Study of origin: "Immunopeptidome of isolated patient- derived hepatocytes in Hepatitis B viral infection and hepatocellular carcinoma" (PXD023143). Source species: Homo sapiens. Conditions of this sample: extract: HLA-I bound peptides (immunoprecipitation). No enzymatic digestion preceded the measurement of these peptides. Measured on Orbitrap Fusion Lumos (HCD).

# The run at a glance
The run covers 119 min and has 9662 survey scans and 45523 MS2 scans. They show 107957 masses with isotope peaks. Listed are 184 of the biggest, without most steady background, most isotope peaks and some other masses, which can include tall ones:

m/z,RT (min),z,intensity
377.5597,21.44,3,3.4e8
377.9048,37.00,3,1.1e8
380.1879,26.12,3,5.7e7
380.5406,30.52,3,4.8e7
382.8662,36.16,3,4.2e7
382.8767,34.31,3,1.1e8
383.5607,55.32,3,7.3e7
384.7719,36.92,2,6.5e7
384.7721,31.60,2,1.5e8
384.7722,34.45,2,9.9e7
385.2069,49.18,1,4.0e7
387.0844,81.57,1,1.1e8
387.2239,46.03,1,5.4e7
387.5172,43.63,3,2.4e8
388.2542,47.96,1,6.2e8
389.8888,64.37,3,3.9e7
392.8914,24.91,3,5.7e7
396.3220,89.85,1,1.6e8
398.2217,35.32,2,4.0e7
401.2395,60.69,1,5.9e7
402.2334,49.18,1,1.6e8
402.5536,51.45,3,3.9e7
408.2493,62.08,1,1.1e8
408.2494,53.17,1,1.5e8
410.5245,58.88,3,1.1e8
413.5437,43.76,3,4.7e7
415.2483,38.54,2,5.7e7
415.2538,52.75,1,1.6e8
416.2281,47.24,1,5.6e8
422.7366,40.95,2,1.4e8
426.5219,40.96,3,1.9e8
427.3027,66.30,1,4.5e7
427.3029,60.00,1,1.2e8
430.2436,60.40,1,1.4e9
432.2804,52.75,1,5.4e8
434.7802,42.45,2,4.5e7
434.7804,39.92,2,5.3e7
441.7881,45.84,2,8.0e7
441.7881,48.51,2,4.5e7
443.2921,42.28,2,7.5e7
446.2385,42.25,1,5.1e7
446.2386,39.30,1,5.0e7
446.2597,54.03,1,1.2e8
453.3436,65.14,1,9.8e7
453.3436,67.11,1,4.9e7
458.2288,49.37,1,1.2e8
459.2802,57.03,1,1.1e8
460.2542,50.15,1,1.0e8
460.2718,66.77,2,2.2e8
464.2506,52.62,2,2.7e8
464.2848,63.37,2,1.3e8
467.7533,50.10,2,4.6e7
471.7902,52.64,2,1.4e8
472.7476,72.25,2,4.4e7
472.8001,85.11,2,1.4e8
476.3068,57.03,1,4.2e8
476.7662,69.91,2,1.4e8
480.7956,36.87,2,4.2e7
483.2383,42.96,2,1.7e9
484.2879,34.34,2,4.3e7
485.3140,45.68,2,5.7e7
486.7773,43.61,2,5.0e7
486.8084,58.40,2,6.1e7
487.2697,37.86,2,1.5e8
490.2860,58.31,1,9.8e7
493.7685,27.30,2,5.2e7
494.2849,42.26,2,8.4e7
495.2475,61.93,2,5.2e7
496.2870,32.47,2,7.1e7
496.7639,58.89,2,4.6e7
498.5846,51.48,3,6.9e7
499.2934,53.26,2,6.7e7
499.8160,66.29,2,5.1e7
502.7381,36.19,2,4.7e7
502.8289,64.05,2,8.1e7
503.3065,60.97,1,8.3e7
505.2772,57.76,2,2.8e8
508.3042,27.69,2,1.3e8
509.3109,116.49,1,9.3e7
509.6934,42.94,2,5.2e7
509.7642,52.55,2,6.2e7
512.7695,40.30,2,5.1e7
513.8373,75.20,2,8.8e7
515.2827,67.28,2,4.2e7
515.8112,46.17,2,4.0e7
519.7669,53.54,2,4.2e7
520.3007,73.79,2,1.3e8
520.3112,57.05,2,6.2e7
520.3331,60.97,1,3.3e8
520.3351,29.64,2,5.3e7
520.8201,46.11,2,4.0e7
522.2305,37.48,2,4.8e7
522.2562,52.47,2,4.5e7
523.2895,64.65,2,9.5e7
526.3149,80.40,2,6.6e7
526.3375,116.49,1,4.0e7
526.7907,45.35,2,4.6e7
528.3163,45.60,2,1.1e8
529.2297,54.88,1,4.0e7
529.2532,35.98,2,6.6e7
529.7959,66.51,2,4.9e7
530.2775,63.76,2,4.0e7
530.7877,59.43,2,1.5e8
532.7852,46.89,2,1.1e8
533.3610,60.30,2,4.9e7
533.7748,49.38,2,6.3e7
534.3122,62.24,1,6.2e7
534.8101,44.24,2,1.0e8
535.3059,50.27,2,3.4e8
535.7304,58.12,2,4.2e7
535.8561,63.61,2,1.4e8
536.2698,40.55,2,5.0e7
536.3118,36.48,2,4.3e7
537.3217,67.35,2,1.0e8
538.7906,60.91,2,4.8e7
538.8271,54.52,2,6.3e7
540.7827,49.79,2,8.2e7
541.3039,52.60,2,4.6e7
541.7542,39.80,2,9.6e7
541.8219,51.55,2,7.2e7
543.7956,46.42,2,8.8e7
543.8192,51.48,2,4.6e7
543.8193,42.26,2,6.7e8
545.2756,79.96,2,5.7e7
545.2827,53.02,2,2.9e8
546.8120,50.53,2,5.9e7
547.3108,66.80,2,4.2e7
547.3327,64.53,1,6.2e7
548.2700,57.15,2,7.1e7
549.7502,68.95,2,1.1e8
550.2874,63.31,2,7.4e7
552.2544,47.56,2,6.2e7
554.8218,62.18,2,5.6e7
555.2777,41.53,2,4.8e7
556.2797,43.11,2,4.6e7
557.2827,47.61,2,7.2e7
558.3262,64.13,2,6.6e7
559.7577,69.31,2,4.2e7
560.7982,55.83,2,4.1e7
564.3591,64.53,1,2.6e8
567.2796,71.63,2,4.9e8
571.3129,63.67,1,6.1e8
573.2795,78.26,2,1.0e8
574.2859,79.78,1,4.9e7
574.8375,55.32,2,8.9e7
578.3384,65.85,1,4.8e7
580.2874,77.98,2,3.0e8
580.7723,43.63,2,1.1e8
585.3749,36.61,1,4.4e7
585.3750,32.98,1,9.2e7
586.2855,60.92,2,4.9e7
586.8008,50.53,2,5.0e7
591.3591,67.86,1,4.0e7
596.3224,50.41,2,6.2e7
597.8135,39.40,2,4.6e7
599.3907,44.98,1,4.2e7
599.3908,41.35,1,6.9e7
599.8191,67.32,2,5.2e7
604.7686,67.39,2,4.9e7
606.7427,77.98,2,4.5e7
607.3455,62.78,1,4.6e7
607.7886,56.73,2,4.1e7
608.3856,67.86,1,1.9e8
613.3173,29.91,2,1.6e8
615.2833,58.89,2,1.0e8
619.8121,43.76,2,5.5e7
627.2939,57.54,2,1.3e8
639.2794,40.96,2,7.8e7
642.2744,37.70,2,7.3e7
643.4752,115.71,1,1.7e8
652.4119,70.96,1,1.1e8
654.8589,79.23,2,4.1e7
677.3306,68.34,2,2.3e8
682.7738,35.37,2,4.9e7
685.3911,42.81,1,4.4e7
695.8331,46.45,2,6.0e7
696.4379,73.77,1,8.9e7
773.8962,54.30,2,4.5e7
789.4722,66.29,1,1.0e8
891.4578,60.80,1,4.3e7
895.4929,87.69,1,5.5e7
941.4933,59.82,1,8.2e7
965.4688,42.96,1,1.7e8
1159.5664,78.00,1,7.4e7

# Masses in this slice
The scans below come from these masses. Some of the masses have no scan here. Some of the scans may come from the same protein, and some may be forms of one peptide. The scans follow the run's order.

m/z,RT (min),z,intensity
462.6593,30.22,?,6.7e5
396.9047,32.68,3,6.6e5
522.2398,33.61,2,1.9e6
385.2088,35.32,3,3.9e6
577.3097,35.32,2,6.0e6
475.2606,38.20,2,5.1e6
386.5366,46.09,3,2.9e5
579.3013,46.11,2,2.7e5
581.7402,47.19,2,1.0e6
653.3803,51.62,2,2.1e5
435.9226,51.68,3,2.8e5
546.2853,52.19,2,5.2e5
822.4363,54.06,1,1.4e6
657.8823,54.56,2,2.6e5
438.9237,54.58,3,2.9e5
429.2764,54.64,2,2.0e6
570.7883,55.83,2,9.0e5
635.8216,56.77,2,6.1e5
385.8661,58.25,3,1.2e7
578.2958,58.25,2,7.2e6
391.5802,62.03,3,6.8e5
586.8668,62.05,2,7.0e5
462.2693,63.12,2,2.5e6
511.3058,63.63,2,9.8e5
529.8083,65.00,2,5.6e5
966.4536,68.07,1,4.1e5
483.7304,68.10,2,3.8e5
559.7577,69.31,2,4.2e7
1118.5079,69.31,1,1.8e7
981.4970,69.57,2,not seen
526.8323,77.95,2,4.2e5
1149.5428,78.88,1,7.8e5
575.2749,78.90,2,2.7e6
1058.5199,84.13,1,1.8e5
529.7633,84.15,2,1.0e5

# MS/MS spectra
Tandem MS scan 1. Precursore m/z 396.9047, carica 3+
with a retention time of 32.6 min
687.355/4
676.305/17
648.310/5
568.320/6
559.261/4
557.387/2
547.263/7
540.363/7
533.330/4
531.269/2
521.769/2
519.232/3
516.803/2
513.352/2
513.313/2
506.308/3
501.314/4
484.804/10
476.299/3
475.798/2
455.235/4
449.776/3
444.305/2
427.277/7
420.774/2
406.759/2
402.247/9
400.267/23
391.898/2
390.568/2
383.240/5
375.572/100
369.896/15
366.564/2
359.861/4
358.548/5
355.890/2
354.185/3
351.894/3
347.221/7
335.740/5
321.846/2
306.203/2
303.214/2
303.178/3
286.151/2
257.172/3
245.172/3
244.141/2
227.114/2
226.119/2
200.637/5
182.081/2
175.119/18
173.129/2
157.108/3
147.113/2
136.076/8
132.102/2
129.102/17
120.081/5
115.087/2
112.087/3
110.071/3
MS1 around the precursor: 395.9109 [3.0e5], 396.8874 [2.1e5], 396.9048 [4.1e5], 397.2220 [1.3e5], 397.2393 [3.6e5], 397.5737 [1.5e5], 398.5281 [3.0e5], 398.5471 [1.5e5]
Explained peaks:
175.119 → y1
444.305 → y3
557.387 → y4
335.740 → y5^2+
516.803 → y8^2+
519.232 → b4
157.108 → y1-H2O
427.277 → y3-NH3
540.363 → y4-NH3
484.804 → y8-CH4SO^2+
455.235 → b4-CH4SO
568.320 → b5-CH4SO
257.172 → a2
375.572 → precursor-CH4SO^3+
112.087 → R-NH3 immonium
Proposed peptide: RQM(+15.99)SLLLRR [0.90]
Source protein: ATP synthase F(1) complex subunit alpha, mitochondrial (ATP5F1A, P25705)

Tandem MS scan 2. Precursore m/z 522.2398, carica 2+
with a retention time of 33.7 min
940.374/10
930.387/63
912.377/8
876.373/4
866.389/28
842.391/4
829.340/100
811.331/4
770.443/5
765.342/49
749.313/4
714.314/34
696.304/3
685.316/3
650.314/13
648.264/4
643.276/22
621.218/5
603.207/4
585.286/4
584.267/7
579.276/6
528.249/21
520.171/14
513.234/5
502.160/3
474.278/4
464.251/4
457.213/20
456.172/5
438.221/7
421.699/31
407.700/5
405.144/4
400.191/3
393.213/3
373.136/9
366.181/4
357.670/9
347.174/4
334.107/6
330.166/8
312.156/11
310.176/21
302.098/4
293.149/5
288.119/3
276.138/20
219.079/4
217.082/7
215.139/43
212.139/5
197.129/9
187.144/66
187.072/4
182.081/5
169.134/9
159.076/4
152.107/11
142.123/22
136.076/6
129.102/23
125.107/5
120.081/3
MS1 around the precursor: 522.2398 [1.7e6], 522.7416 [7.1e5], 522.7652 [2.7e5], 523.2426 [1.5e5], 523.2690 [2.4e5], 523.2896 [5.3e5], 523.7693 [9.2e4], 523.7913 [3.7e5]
Explained peaks:
182.081 → y1
310.176 → y2
457.213 → y3
528.249 → y4
643.276 → y5
714.314 → y6
829.340 → y7
930.387 → y8
215.139 → b2
330.166 → b3
293.149 → y2-NH3
393.213 → y3-CH4SO
464.251 → y4-CH4SO
579.276 → y5-CH4SO
650.314 → y6-CH4SO
696.304 → y6-H2O
765.342 → y7-CH4SO
811.331 → y7-H2O
866.389 → y8-CH4SO
912.377 → y8-H2O
197.129 → b2-H2O
312.156 → b3-H2O
187.144 → a2
513.234 → precursor-H2O^2+
159.076 → int(DA-CO)
187.072 → int(DA)
217.082 → int(TD)
219.079 → int(AM(+15.99))
276.138 → int(M(+15.99)K)
288.119 → int(TDA)
302.098 → int(DAD)
334.107 → int(DAM(+15.99))
347.174 → int(AM(+15.99)K)
373.136 → int(DADA)
405.144 → int(ADAM(+15.99))
136.076 → Y immonium
Proposed peptide: LTDADAM(+15.99)KY [0.99]
Source protein: ATP synthase F(1) complex subunit alpha, mitochondrial (ATP5F1A, P25705)

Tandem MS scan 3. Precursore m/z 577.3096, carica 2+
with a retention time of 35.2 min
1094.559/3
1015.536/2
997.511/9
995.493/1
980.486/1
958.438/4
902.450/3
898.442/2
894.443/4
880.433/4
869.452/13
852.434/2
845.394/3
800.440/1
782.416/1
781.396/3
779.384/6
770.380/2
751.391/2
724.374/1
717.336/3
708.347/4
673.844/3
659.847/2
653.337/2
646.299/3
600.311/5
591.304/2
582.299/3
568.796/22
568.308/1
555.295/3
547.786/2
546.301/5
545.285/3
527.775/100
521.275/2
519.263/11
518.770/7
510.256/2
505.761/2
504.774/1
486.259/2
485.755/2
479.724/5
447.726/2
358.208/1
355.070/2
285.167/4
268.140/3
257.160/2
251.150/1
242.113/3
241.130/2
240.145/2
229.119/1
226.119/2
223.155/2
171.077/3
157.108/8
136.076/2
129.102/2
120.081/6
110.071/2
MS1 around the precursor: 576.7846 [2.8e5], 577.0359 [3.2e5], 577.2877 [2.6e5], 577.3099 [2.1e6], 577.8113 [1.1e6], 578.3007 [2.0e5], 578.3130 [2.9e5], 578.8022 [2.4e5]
Explained peaks:
869.452 → y7
997.511 → y8
285.167 → b2
545.285 → b4
708.347 → b5
779.384 → b6
880.433 → b7
518.770 → b8^2+
257.160 → y2-NH3
358.208 → y3-NH3
852.434 → y7-NH3
980.486 → y8-NH3
268.140 → b2-NH3
510.256 → b8-NH3^2+
751.391 → a6
568.308 → precursor-H2O^2+
568.796 → precursor-NH3^2+
136.076 → Y immonium
Proposed peptide: RQPYYATRV [0.99]
Source protein: Tyrosine-protein phosphatase non-receptor type 6 (PTPN6, P29350)

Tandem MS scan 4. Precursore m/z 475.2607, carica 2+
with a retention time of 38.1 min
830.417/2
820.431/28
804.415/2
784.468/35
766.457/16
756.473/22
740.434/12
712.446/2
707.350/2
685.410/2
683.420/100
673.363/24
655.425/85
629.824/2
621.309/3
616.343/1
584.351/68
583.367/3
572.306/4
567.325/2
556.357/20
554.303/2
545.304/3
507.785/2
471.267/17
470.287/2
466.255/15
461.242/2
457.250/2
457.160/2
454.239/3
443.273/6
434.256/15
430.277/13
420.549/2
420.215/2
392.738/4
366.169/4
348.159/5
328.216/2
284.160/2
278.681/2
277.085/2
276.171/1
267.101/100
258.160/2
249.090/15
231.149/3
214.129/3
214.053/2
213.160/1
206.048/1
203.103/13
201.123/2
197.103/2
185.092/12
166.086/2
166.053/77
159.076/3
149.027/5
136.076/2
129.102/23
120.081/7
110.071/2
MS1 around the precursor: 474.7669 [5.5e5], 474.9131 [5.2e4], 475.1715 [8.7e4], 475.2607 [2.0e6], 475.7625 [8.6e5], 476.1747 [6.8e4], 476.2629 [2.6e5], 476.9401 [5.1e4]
Explained peaks:
166.053 → y1
267.101 → y2
366.169 → y3
214.129 → b2
471.267 → b5
584.351 → b6
683.420 → b7
784.468 → b8
392.738 → b8^2+
203.103 → y2-CH4SO
249.090 → y2-H2O
348.159 → y3-H2O
461.242 → y4-H2O
197.103 → b2-NH3
454.239 → b5-NH3
567.325 → b6-NH3
766.457 → b8-H2O
443.273 → a5
556.357 → a6
655.425 → a7
756.473 → a8
466.255 → precursor-H2O^2+
159.076 → int(TG)
201.123 → int(VT)
213.160 → int(VL)
Proposed peptide: GRTGVLVTM(+15.99) [0.99]
Source protein: Tyrosine-protein phosphatase non-receptor type 3 (PTPN3, P26045)
Looks chimeric with: KFGADARAL/2 at m/z 474.77, with b2 276.171, y4 430.277, y5 545.304, y6 616.343, y7 673.363, y8 820.431

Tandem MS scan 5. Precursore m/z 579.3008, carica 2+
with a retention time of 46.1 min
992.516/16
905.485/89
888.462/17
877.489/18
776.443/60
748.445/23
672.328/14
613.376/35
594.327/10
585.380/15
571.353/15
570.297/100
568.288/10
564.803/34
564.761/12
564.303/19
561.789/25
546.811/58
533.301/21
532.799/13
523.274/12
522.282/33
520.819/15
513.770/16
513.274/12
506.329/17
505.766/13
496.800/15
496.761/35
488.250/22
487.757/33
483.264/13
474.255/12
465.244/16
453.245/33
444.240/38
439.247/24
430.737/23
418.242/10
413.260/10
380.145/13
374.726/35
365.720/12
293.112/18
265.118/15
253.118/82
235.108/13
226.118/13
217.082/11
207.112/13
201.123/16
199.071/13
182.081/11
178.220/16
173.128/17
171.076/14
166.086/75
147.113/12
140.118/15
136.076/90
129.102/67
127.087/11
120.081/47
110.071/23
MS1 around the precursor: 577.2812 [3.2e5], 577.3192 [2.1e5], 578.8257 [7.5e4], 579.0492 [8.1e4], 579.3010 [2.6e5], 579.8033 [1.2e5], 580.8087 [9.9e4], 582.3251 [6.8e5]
Explained peaks:
166.086 → y1
253.118 → y2
413.260 → b3
613.376 → b5
776.443 → b6
905.485 → b7
453.245 → b7^2+
992.516 → b8
496.761 → b8^2+
235.108 → y2-H2O
483.264 → b4-NH3
888.462 → b7-NH3
444.240 → b7-H2O^2+
487.757 → b8-H2O^2+
488.250 → b8-NH3^2+
585.380 → a5
748.445 → a6
877.489 → a7
570.297 → precursor-H2O^2+
173.128 → int(SL-CO)
199.071 → int(ES-H2O)
201.123 → int(SL)
217.082 → int(ES)
265.118 → int(YE-CO)
293.112 → int(YE)
380.145 → int(YES)
120.081 → F immonium
136.076 → Y immonium
Proposed peptide: QRKSLYESF [0.99]
Source protein: Negative elongation factor E (NELFE, P18615)

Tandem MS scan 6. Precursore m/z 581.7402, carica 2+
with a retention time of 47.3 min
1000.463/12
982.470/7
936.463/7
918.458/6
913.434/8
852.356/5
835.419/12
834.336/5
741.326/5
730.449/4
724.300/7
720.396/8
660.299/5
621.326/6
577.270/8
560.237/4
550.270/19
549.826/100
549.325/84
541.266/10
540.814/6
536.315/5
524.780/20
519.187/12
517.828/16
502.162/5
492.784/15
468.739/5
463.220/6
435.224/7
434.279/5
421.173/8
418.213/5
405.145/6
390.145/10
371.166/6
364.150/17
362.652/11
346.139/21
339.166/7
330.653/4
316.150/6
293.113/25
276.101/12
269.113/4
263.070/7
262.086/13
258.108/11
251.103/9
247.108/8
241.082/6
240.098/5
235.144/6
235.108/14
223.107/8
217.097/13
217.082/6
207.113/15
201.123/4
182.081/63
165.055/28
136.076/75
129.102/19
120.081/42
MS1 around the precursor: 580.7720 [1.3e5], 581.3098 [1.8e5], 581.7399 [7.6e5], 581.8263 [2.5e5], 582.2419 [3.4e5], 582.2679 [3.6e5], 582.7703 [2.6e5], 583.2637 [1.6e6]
Explained peaks:
182.081 → y1
235.108 → b2
364.150 → b3
463.220 → b4
724.300 → b6
852.356 → b7
293.113 → y2-H2O
421.173 → y3-H2O
217.097 → b2-H2O
346.139 → b3-H2O
560.237 → b5-NH3
660.299 → b6-CH4SO
207.113 → a2
435.224 → a4
316.150 → int(SEV)
390.145 → int(NM(+15.99)Q)
405.145 → int(M(+15.99)QE)
519.187 → int(NM(+15.99)QE)
120.081 → F immonium
136.076 → Y immonium
Proposed peptide: FSEVNM(+15.99)QEY [0.99]
Source protein: Nuclear body protein SP140-like protein (SP140L, Q9H930)

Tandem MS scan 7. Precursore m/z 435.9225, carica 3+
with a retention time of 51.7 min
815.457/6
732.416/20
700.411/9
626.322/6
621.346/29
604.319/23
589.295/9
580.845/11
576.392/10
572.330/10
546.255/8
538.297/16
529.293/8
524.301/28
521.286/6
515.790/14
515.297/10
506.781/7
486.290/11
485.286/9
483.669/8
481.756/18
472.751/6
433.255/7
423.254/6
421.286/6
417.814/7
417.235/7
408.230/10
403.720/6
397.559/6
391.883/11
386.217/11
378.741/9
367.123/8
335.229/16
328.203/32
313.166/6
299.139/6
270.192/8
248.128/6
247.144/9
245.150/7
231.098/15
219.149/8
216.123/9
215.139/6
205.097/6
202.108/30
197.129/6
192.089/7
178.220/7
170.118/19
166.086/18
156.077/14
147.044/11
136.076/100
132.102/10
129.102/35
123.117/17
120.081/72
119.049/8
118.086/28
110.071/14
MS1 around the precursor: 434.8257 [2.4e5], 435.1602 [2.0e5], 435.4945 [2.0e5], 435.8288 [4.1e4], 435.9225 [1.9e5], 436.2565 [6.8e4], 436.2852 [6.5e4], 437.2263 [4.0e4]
Explained peaks:
118.086 → y1
270.192 → b2
433.255 → b3
604.319 → b5
732.416 → b6
417.235 → b7^2+
481.756 → b8^2+
538.297 → b9^2+
815.457 → b7-H2O
408.230 → b7-H2O^2+
472.751 → b8-H2O^2+
529.293 → b9-H2O^2+
136.076 → Y immonium
Proposed peptide: RIYGNKTELLV [0.99]
Source protein: Ethanolamine kinase 1 (ETNK1, Q9HBU6)

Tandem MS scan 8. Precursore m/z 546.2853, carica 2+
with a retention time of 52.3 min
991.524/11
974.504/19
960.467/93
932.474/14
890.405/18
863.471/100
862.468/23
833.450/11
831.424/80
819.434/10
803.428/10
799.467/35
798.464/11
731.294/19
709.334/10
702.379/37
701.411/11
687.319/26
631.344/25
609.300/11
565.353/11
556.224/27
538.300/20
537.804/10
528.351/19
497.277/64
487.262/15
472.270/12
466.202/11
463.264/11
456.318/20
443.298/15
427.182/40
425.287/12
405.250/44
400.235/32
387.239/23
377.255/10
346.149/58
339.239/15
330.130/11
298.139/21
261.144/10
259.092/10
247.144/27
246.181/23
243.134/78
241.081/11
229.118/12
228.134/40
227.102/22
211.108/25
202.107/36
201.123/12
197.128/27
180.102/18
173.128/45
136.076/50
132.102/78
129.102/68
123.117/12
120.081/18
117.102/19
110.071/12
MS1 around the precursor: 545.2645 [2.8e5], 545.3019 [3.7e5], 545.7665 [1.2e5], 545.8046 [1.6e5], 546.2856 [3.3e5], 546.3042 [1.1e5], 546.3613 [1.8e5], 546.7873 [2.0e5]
Explained peaks:
132.102 → y1
261.144 → y2
687.319 → y6
405.250 → b3
631.344 → b5
702.379 → b6
831.424 → b7
960.467 → b8
243.134 → y2-H2O
387.239 → b3-H2O
377.255 → a3
803.428 → a7
932.474 → a8
298.139 → int(PEA)
330.130 → int(EAE)
427.182 → int(PEAE)
556.224 → int(PEAEE)
136.076 → Y immonium
Proposed peptide: KLYPEAEEI [0.99]
Source protein: RUN and FYVE domain-containing protein 2 (RUFY2, Q8WXA3)

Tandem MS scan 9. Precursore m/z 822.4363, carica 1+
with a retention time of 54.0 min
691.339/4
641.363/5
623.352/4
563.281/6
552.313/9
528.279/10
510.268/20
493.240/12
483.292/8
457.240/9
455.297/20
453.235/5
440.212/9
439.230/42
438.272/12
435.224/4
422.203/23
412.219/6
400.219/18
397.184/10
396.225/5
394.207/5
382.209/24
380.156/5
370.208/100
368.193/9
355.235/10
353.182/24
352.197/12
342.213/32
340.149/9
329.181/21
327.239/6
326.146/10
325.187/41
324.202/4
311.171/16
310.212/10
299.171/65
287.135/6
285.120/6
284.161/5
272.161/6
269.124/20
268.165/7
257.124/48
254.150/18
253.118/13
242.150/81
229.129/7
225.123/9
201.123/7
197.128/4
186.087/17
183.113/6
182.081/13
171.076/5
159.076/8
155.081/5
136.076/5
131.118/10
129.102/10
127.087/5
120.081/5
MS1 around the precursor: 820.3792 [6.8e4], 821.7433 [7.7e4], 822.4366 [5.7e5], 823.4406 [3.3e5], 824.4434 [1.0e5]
Explained peaks:
182.081 → y1
253.118 → y2
340.149 → y3
453.235 → y4
242.150 → b2
299.171 → b3
370.208 → b4
483.292 → b5
641.363 → b7
435.224 → y4-H2O
563.281 → y6-H2O
691.339 → y7-H2O
352.197 → b4-H2O
353.182 → b4-NH3
552.313 → b6-H2O
623.352 → b7-H2O
342.213 → a4
455.297 → a5
254.150 → int(ALS-H2O)
257.124 → int(QGA)
272.161 → int(ALS)
329.181 → int(GALS)
136.076 → Y immonium
Proposed peptide: IQGALSAY [0.99]
Source protein: RNA polymerase-associated protein CTR9 homolog (CTR9, Q6PD62)

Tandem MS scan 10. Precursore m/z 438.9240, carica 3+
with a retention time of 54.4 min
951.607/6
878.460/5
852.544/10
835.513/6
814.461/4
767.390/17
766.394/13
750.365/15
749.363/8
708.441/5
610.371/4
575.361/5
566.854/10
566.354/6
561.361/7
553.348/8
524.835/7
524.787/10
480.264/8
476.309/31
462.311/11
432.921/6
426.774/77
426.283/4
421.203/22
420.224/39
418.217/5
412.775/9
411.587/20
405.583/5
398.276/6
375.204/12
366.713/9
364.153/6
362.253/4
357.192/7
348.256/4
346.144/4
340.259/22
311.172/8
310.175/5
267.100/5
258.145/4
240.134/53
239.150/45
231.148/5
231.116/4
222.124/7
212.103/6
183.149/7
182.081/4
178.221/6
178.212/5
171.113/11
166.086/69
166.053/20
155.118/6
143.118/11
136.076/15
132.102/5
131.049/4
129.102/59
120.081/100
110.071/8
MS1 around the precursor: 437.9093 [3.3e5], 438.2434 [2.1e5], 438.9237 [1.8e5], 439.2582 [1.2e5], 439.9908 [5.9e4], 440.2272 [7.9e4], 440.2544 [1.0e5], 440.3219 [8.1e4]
Explained peaks:
166.053 → y1
267.100 → y2
364.153 → y3
362.253 → b6^2+
852.544 → b7
426.774 → b7^2+
951.607 → b8
476.309 → b8^2+
524.835 → b9^2+
575.361 → b10^2+
346.144 → y3-H2O
835.513 → b7-NH3
566.354 → b10-H2O^2+
432.921 → precursor-H2O^3+
340.259 → int(ILL)
Proposed peptide: RRILLAEVPTM(+15.99) [0.99]
Source protein: DNA-directed RNA polymerases I and III subunit RPAC1 (POLR1C, O15160)

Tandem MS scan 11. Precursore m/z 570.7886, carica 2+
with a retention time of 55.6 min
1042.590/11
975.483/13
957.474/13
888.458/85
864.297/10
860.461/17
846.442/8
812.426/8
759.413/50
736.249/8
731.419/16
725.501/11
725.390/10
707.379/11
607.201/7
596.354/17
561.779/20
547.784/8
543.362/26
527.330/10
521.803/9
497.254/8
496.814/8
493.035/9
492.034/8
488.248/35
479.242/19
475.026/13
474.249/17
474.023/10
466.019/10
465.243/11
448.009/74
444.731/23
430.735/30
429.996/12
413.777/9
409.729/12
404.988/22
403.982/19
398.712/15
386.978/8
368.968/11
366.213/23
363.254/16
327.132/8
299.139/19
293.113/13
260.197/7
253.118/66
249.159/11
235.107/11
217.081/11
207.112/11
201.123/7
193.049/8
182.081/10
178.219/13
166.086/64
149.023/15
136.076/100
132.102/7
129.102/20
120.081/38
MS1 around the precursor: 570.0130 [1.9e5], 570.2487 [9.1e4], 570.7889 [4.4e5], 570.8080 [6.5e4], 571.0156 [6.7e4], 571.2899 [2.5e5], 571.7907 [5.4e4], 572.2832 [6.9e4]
Relative to scan 5, the neutral mass is about 17.02 Da lighter. The peaks in common include that scan's y1 and y2. Moved by the same mass, divided by the ion's charge: scan 5's b5 to 596.354, b6 to 759.413, b7 to 888.458, b7^2+ to 444.731, b8 to 975.483.
Explained peaks:
166.086 → y1
253.118 → y2
596.354 → b5
759.413 → b6
888.458 → b7
444.731 → b7^2+
975.483 → b8
488.248 → b8^2+
235.107 → y2-H2O
957.474 → b8-H2O
479.242 → b8-H2O^2+
731.419 → a6
860.461 → a7
561.779 → precursor-H2O^2+
201.123 → int(SL)
217.081 → int(ES)
293.113 → int(YE)
120.081 → F immonium
136.076 → Y immonium
Proposed peptide: (-17.03)-QRKSLYESF [0.95]
Source protein: Negative elongation factor E (NELFE, P18615)

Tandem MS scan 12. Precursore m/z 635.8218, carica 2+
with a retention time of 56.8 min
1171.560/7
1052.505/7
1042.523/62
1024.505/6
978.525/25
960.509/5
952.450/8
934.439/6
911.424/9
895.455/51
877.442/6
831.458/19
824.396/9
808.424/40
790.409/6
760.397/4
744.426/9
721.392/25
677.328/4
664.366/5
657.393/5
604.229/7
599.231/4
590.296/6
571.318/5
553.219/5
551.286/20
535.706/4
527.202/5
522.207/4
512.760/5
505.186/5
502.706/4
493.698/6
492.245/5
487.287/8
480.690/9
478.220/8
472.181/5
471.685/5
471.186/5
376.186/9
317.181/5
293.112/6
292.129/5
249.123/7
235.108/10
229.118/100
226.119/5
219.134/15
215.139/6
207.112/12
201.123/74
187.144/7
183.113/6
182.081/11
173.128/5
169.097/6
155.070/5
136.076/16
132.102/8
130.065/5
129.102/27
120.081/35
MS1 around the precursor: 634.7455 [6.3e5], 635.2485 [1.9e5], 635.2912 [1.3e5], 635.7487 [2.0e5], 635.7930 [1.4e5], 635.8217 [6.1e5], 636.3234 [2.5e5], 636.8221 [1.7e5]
Explained peaks:
132.102 → y1
219.134 → y2
551.286 → y5
664.366 → y6
721.392 → y7
808.424 → y8
895.455 → y9
1042.523 → y10
1171.560 → y11
229.118 → b2
376.186 → b3
1052.505 → b10
487.287 → y5-CH4SO
657.393 → y7-CH4SO
744.426 → y8-CH4SO
790.409 → y8-H2O
831.458 → y9-CH4SO
877.442 → y9-H2O
978.525 → y10-CH4SO
1024.505 → y10-H2O
512.760 → y10-H2O^2+
201.123 → a2
207.112 → int(FS-CO)
235.108 → int(FS)
120.081 → F immonium
Proposed peptide: VEFSSGLKGM(+15.99)SL [0.99]
Source protein: ATP synthase F(1) complex subunit alpha, mitochondrial (ATP5F1A, P25705)

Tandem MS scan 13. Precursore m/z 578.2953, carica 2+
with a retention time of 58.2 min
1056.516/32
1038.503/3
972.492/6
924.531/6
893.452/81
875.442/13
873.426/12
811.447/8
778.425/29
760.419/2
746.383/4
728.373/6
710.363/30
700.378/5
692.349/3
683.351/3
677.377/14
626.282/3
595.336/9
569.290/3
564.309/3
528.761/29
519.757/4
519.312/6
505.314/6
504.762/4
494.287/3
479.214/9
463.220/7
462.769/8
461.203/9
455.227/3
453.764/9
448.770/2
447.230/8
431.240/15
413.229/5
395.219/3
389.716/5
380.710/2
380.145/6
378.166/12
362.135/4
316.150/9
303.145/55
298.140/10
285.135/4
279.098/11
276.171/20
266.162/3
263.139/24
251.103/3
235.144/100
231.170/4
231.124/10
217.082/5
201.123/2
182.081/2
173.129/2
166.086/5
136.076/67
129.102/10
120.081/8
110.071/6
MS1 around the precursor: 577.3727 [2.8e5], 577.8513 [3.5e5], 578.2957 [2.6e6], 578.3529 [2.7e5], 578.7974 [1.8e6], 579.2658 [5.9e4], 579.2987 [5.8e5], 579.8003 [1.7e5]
Explained peaks:
166.086 → y1
303.145 → y2
431.240 → y3
677.377 → y5
778.425 → y6
389.716 → y6^2+
893.452 → y7
447.230 → y7^2+
1056.516 → y8
528.761 → y8^2+
263.139 → b2
378.166 → b3
479.214 → b4
285.135 → y2-H2O
413.229 → y3-H2O
760.419 → y6-H2O
380.710 → y6-H2O^2+
875.442 → y7-H2O
1038.503 → y8-H2O
519.757 → y8-H2O^2+
461.203 → b4-H2O
972.492 → b8-H2O
235.144 → a2
569.290 → precursor-H2O^2+
173.129 → int(TV-CO)
201.123 → int(TV)
217.082 → int(DT)
251.103 → int(YD-CO)
266.162 → int(KH)
276.171 → int(FK)
279.098 → int(YD)
298.140 → int(DTV-H2O)
316.150 → int(DTV)
362.135 → int(YDT-H2O)
380.145 → int(YDT)
463.220 → int(DTVF)
110.071 → H immonium
120.081 → F immonium
136.076 → Y immonium
Proposed peptide: VYDTVFKHF [0.99]
Source protein: Nuclear body protein SP140-like protein (SP140L, Q9H930)

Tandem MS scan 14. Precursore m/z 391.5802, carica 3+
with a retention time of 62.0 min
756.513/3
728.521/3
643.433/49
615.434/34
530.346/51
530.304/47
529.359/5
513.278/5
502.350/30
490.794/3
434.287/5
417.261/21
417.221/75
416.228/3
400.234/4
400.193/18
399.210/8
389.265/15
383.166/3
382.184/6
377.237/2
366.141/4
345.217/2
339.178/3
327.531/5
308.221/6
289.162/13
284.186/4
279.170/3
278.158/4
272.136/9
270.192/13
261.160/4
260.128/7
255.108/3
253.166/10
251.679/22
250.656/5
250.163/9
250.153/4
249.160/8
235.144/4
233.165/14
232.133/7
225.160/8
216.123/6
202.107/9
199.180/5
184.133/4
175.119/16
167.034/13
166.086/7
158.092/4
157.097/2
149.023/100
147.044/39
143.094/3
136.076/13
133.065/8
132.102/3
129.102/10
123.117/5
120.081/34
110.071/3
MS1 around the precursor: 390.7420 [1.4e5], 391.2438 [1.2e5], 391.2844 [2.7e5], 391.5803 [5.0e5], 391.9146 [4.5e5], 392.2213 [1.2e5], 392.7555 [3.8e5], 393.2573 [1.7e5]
Explained peaks:
175.119 → y1
289.162 → y2
417.221 → y3
530.304 → y4
270.192 → b2
417.261 → b3
530.346 → b4
643.433 → b5
756.513 → b6
158.092 → y1-NH3
272.136 → y2-NH3
399.210 → y3-H2O
400.193 → y3-NH3
513.278 → y4-NH3
253.166 → b2-NH3
400.234 → b3-NH3
389.265 → a3
502.350 → a4
615.434 → a5
728.521 → a6
233.165 → int(FI-CO)
261.160 → int(FI)
120.081 → F immonium
Proposed peptide: IRFILIQNR [0.99]
Source protein: AP-2 complex subunit sigma (AP2S1, P53680)

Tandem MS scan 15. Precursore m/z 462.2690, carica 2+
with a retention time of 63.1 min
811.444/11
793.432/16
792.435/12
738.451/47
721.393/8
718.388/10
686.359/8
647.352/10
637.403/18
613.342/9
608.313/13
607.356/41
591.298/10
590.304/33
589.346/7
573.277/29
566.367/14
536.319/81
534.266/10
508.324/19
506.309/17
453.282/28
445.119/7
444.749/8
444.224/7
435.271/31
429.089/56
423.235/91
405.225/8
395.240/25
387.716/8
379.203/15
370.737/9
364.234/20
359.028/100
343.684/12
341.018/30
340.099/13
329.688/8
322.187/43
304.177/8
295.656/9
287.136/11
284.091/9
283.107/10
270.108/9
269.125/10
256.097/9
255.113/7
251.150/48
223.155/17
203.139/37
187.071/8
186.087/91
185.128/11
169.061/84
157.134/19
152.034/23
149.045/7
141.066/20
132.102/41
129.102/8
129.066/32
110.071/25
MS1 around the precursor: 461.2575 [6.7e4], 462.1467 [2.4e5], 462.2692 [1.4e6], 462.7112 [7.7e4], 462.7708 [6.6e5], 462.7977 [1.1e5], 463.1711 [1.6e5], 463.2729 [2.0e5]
Explained peaks:
132.102 → y1
203.139 → y2
453.282 → y4
566.367 → y5
637.403 → y6
738.451 → y7
186.087 → b2
287.136 → b3
608.313 → b6
721.393 → b7
792.435 → b8
185.128 → y2-H2O
435.271 → y4-H2O
169.061 → b2-NH3
269.125 → b3-H2O
270.108 → b3-NH3
590.304 → b6-H2O
295.656 → b6-H2O^2+
387.716 → b8-H2O^2+
322.187 → int(ALH)
364.234 → int(LHI)
423.235 → int(TALH)
110.071 → H immonium
Proposed peptide: GQTALHIAI [0.99]
Source protein: Transient receptor potential cation channel subfamily V member 4 (TRPV4, Q9HBA0) (or a close relative)

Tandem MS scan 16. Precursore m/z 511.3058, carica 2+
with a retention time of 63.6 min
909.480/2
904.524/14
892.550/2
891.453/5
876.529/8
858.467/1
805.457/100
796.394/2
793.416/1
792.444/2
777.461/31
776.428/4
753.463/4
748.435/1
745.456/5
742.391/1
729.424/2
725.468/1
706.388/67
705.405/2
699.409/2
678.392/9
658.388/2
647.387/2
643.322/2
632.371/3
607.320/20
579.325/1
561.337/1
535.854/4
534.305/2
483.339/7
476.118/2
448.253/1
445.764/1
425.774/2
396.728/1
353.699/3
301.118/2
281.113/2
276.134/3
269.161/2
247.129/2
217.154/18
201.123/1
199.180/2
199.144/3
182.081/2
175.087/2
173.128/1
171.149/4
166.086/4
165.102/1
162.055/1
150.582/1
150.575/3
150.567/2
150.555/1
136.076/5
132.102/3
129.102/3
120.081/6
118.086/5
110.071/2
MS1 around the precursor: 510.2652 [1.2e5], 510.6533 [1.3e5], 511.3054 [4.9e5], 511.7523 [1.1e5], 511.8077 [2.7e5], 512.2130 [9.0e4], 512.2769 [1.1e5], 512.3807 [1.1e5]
Explained peaks:
118.086 → y1
217.154 → y2
607.320 → b5
706.388 → b6
353.699 → b6^2+
805.457 → b7
904.524 → b8
199.144 → y2-H2O
579.325 → a5
678.392 → a6
777.461 → a7
876.529 → a8
173.128 → int(LS-CO)
201.123 → int(LS)
136.076 → Y immonium
Proposed peptide: RLSSYVVVV [0.95]
Source protein: SH2B adapter protein 3 (SH2B3, Q9UQQ2)

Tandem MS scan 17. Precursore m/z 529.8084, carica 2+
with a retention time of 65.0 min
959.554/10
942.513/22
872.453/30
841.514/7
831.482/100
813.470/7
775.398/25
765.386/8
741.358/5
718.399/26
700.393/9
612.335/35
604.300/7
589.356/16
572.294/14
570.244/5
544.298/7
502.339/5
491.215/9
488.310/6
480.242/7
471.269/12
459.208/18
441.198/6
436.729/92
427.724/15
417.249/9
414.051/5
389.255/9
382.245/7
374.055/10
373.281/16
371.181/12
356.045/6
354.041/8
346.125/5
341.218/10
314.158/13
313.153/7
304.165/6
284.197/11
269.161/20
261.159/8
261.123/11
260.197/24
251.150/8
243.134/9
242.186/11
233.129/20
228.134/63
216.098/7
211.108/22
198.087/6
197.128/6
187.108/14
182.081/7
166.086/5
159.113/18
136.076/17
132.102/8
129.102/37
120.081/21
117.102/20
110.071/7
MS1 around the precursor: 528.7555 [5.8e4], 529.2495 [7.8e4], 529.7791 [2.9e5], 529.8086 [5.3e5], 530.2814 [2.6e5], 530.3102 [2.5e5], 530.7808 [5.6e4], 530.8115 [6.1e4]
Explained peaks:
132.102 → y1
260.197 → y2
373.281 → y3
488.310 → y4
589.356 → y5
718.399 → y6
831.482 → y7
228.134 → b2
341.218 → b3
242.186 → y2-H2O
700.393 → y6-H2O
813.470 → y7-H2O
942.513 → y8-NH3
471.269 → y8-H2O^2+
211.108 → b2-NH3
346.125 → int(ETD)
459.208 → int(LETD)
Proposed peptide: VQLETDLKI [0.99]
Source protein: RUN and FYVE domain-containing protein 2 (RUFY2, Q8WXA3)

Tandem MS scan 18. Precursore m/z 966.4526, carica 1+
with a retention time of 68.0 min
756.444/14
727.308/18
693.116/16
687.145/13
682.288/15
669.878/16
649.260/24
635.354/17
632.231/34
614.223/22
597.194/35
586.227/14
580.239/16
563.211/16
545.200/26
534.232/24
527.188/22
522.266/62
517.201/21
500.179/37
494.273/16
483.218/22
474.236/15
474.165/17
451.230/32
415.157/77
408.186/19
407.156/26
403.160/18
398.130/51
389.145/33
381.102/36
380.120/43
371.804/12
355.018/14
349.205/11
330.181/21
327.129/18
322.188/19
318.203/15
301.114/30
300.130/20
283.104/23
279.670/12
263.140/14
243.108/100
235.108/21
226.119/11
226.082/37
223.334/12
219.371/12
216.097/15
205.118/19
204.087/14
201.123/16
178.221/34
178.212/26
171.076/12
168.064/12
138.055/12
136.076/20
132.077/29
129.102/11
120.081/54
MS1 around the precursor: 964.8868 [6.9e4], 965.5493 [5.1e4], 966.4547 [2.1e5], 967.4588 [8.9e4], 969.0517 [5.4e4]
Explained peaks:
205.118 → y2
318.203 → y3
243.108 → b2
300.130 → b3
415.157 → b4
649.260 → b6
398.130 → b4-NH3
545.200 → b5-NH3
632.231 → b6-NH3
301.114 → int(QGD)
407.156 → int(GDFS)
120.081 → F immonium
Proposed peptide: NQGDFSLSV [0.99]
Source protein: Tyrosine-protein phosphatase non-receptor type 6 (PTPN6, P29350)

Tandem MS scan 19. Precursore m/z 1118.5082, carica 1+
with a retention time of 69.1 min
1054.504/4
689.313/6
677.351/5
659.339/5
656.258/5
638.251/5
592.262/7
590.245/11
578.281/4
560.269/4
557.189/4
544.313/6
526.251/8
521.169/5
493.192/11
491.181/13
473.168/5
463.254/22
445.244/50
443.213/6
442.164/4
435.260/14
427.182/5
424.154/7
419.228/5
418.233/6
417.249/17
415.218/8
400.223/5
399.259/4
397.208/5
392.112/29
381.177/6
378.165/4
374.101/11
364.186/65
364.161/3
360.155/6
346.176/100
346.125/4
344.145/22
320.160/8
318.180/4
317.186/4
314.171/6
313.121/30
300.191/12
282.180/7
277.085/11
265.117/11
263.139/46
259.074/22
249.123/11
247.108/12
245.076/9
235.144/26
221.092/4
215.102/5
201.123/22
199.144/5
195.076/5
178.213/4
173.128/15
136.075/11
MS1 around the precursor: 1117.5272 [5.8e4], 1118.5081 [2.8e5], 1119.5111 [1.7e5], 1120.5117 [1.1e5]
Explained peaks:
313.121 → y2
442.164 → y3
557.189 → y4
656.258 → y5
263.139 → b2
364.186 → b3
463.254 → b4
677.351 → b6
249.123 → y2-CH4SO
378.165 → y3-CH4SO
424.154 → y3-H2O
493.192 → y4-CH4SO
592.262 → y5-CH4SO
638.251 → y5-H2O
445.244 → b4-H2O
544.313 → b5-H2O
659.339 → b6-H2O
235.144 → a2
435.260 → a4
1054.504 → precursor-CH4SO
282.180 → int(TVV-H2O)
300.191 → int(TVV)
314.171 → int(VVD)
344.145 → int(VDE)
374.101 → int(DEM(+15.99)-H2O)
392.112 → int(DEM(+15.99))
415.218 → int(TVVD)
443.213 → int(VVDE)
491.181 → int(VDEM(+15.99))
136.075 → Y immonium
Proposed peptide: VYTVVDEM(+15.99)F [0.99]
Source protein: AP-2 complex subunit sigma (AP2S1, P53680)

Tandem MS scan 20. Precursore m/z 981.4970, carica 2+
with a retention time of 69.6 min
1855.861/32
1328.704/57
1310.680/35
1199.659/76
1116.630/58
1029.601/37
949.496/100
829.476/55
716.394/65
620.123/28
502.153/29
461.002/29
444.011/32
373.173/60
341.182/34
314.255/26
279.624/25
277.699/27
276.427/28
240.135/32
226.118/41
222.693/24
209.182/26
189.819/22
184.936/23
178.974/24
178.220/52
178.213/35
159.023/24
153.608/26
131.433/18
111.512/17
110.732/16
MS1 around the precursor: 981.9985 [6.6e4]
Explained peaks:
716.394 → y6
829.476 → y7
1029.601 → y9
1116.630 → y10
240.135 → b2
341.182 → b3
1199.659 → y11-CH4SO
1328.704 → y12-CH4SO
949.496 → precursor-CH4SO^2+
Proposed peptide: (-17.03)-QKTGTAEM(+15.99)SSILEERILG [0.90]
Source protein: ATP synthase F(1) complex subunit alpha, mitochondrial (ATP5F1A, P25705)

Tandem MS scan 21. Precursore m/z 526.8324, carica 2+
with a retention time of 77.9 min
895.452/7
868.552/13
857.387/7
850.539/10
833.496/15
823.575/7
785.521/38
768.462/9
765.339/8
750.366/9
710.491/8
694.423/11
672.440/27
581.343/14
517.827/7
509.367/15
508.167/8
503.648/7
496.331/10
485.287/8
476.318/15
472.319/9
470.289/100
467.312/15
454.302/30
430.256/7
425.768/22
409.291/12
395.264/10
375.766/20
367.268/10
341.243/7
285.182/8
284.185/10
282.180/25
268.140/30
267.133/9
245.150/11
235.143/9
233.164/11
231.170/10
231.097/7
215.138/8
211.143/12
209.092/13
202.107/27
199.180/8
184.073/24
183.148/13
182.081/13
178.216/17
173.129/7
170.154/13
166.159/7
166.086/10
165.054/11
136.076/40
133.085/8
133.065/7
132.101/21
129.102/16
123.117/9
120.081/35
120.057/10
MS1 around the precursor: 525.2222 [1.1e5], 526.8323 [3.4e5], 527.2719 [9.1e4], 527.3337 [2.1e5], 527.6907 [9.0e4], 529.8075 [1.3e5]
Explained peaks:
132.101 → y1
472.319 → y4
672.440 → y6
785.521 → y7
268.140 → b2
581.343 → b5
694.423 → b6
425.768 → b7^2+
833.496 → b7-NH3
517.827 → precursor-H2O^2+
Proposed peptide: (-17.03)-QRLSILRAL [0.99]
Source protein: Peroxisomal ATPase PEX6 (PEX6, Q13608)

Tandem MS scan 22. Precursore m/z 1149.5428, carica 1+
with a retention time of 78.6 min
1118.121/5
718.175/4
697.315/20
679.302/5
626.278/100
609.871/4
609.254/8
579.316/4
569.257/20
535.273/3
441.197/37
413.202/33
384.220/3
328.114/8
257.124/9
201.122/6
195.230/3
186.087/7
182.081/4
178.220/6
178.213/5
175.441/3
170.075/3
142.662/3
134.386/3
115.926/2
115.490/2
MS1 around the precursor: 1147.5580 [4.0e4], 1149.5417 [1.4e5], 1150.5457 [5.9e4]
Compared with scan 9, the neutral mass is about 327.11 Da heavier. Shared peaks include that scan's y1. Shifted by that mass: that scan's b2 to 569.257 (b5 here), b3 to 626.278 (b6 here), b4 to 697.315 (b7 here).
Explained peaks:
182.081 → y1
328.114 → b3
441.197 → b4
569.257 → b5
626.278 → b6
697.315 → b7
609.254 → b6-NH3
679.302 → b7-H2O
413.202 → a4
186.087 → int(QG)
201.122 → int(LS)
257.124 → int(QGA)
Proposed peptide: (-17.03)-QTDIQGALSAY [0.99]
Source protein: RNA polymerase-associated protein CTR9 homolog (CTR9, Q6PD62)

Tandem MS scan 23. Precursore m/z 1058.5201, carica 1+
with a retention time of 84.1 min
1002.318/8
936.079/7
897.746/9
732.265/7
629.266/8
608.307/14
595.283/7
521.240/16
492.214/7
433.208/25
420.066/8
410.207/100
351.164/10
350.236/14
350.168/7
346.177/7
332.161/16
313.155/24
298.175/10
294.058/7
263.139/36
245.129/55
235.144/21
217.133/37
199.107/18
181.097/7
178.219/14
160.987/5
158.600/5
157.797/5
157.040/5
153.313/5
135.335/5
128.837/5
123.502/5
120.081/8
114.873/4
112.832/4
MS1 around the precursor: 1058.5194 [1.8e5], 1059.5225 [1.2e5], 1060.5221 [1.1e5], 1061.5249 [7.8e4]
Explained peaks:
313.155 → y2
410.207 → y3
608.307 → y5
263.139 → b2
350.168 → b3
433.208 → b4-H2O
235.144 → a2
181.097 → int(TP-H2O)
199.107 → int(TP)
217.133 → int(PF-CO)
245.129 → int(PF)
346.177 → int(TPF)
120.081 → F immonium
Proposed peptide: VYSTPTPFF [0.99]
Source protein: Actin nucleation-promoting factor WAS (WAS, P42768)

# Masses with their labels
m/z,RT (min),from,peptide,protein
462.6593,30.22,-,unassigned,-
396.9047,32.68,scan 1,RQM(+15.99)SLLLRR,ATP5F1A
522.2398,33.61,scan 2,LTDADAM(+15.99)KY,ATP5F1A
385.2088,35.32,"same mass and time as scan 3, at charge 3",RQPYYATRV,PTPN6
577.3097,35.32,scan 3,RQPYYATRV,PTPN6
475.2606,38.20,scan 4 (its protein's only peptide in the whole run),GRTGVLVTM(+15.99),PTPN3 (rests on one peptide)
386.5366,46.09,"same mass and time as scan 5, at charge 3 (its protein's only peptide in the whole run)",QRKSLYESF,NELFE (rests on one peptide)
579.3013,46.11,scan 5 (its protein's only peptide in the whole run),QRKSLYESF,NELFE (rests on one peptide)
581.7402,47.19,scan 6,FSEVNM(+15.99)QEY,SP140L
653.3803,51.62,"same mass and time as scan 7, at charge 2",RIYGNKTELLV,ETNK1
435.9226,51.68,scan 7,RIYGNKTELLV,ETNK1
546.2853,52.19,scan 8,KLYPEAEEI,RUFY2
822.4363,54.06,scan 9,IQGALSAY,CTR9
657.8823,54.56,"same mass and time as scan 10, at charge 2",RRILLAEVPTM(+15.99),POLR1C
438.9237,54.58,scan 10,RRILLAEVPTM(+15.99),POLR1C
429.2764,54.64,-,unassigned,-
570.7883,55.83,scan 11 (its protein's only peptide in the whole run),(-17.03)-QRKSLYESF,NELFE (rests on one peptide)
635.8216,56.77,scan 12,VEFSSGLKGM(+15.99)SL,ATP5F1A
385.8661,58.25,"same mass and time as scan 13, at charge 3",VYDTVFKHF,SP140L
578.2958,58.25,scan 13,VYDTVFKHF,SP140L
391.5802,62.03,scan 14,IRFILIQNR,AP2S1
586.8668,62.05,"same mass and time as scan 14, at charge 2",IRFILIQNR,AP2S1
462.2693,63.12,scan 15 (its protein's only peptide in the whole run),GQTALHIAI,TRPV4 (or a close relative) (rests on one peptide)
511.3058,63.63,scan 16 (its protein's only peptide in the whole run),RLSSYVVVV,SH2B3 (rests on one peptide)
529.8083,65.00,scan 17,VQLETDLKI,RUFY2
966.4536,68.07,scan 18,NQGDFSLSV,PTPN6
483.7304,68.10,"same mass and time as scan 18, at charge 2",NQGDFSLSV,PTPN6
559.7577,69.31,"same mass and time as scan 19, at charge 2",VYTVVDEM(+15.99)F,AP2S1
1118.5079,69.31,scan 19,VYTVVDEM(+15.99)F,AP2S1
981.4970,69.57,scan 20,(-17.03)-QKTGTAEM(+15.99)SSILEERILG,ATP5F1A
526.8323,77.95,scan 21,(-17.03)-QRLSILRAL,PEX6
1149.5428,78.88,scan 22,(-17.03)-QTDIQGALSAY,CTR9
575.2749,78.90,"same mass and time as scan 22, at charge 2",(-17.03)-QTDIQGALSAY,CTR9
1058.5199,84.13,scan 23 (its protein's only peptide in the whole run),VYSTPTPFF,WAS (rests on one peptide)
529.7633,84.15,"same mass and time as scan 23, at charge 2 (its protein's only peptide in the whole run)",VYSTPTPFF,WAS (rests on one peptide)

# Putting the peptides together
- Scans 1, 2, 12 and 20: 4 peptides of ATP synthase F(1) complex subunit alpha, mitochondrial (ATP5F1A, P25705). These scans cover residues 44-61, 96-107, 263-271 and 322-330 of its 553 residues.
- Scans 3 and 18: 2 peptides of Tyrosine-protein phosphatase non-receptor type 6 (PTPN6, P29350). These scans cover residues 35-43 and 210-218 of its 595 residues.
- Scans 6 and 13: 2 peptides of Nuclear body protein SP140-like protein (SP140L, Q9H930). These scans cover residues 49-57 and 126-134 of its 580 residues.
- Scans 8 and 17: 2 peptides of RUN and FYVE domain-containing protein 2 (RUFY2, Q8WXA3). These scans cover residues 80-88 and 443-451 of its 606 residues.
- Scans 9 and 22: 2 peptides of RNA polymerase-associated protein CTR9 homolog (CTR9, Q6PD62). These scans cover residues 424-434 of its 1173 residues.
- Scans 14 and 19: 2 peptides of AP-2 complex subunit sigma (AP2S1, P53680). These scans cover residues 2-10 and 110-118 of its 142 residues.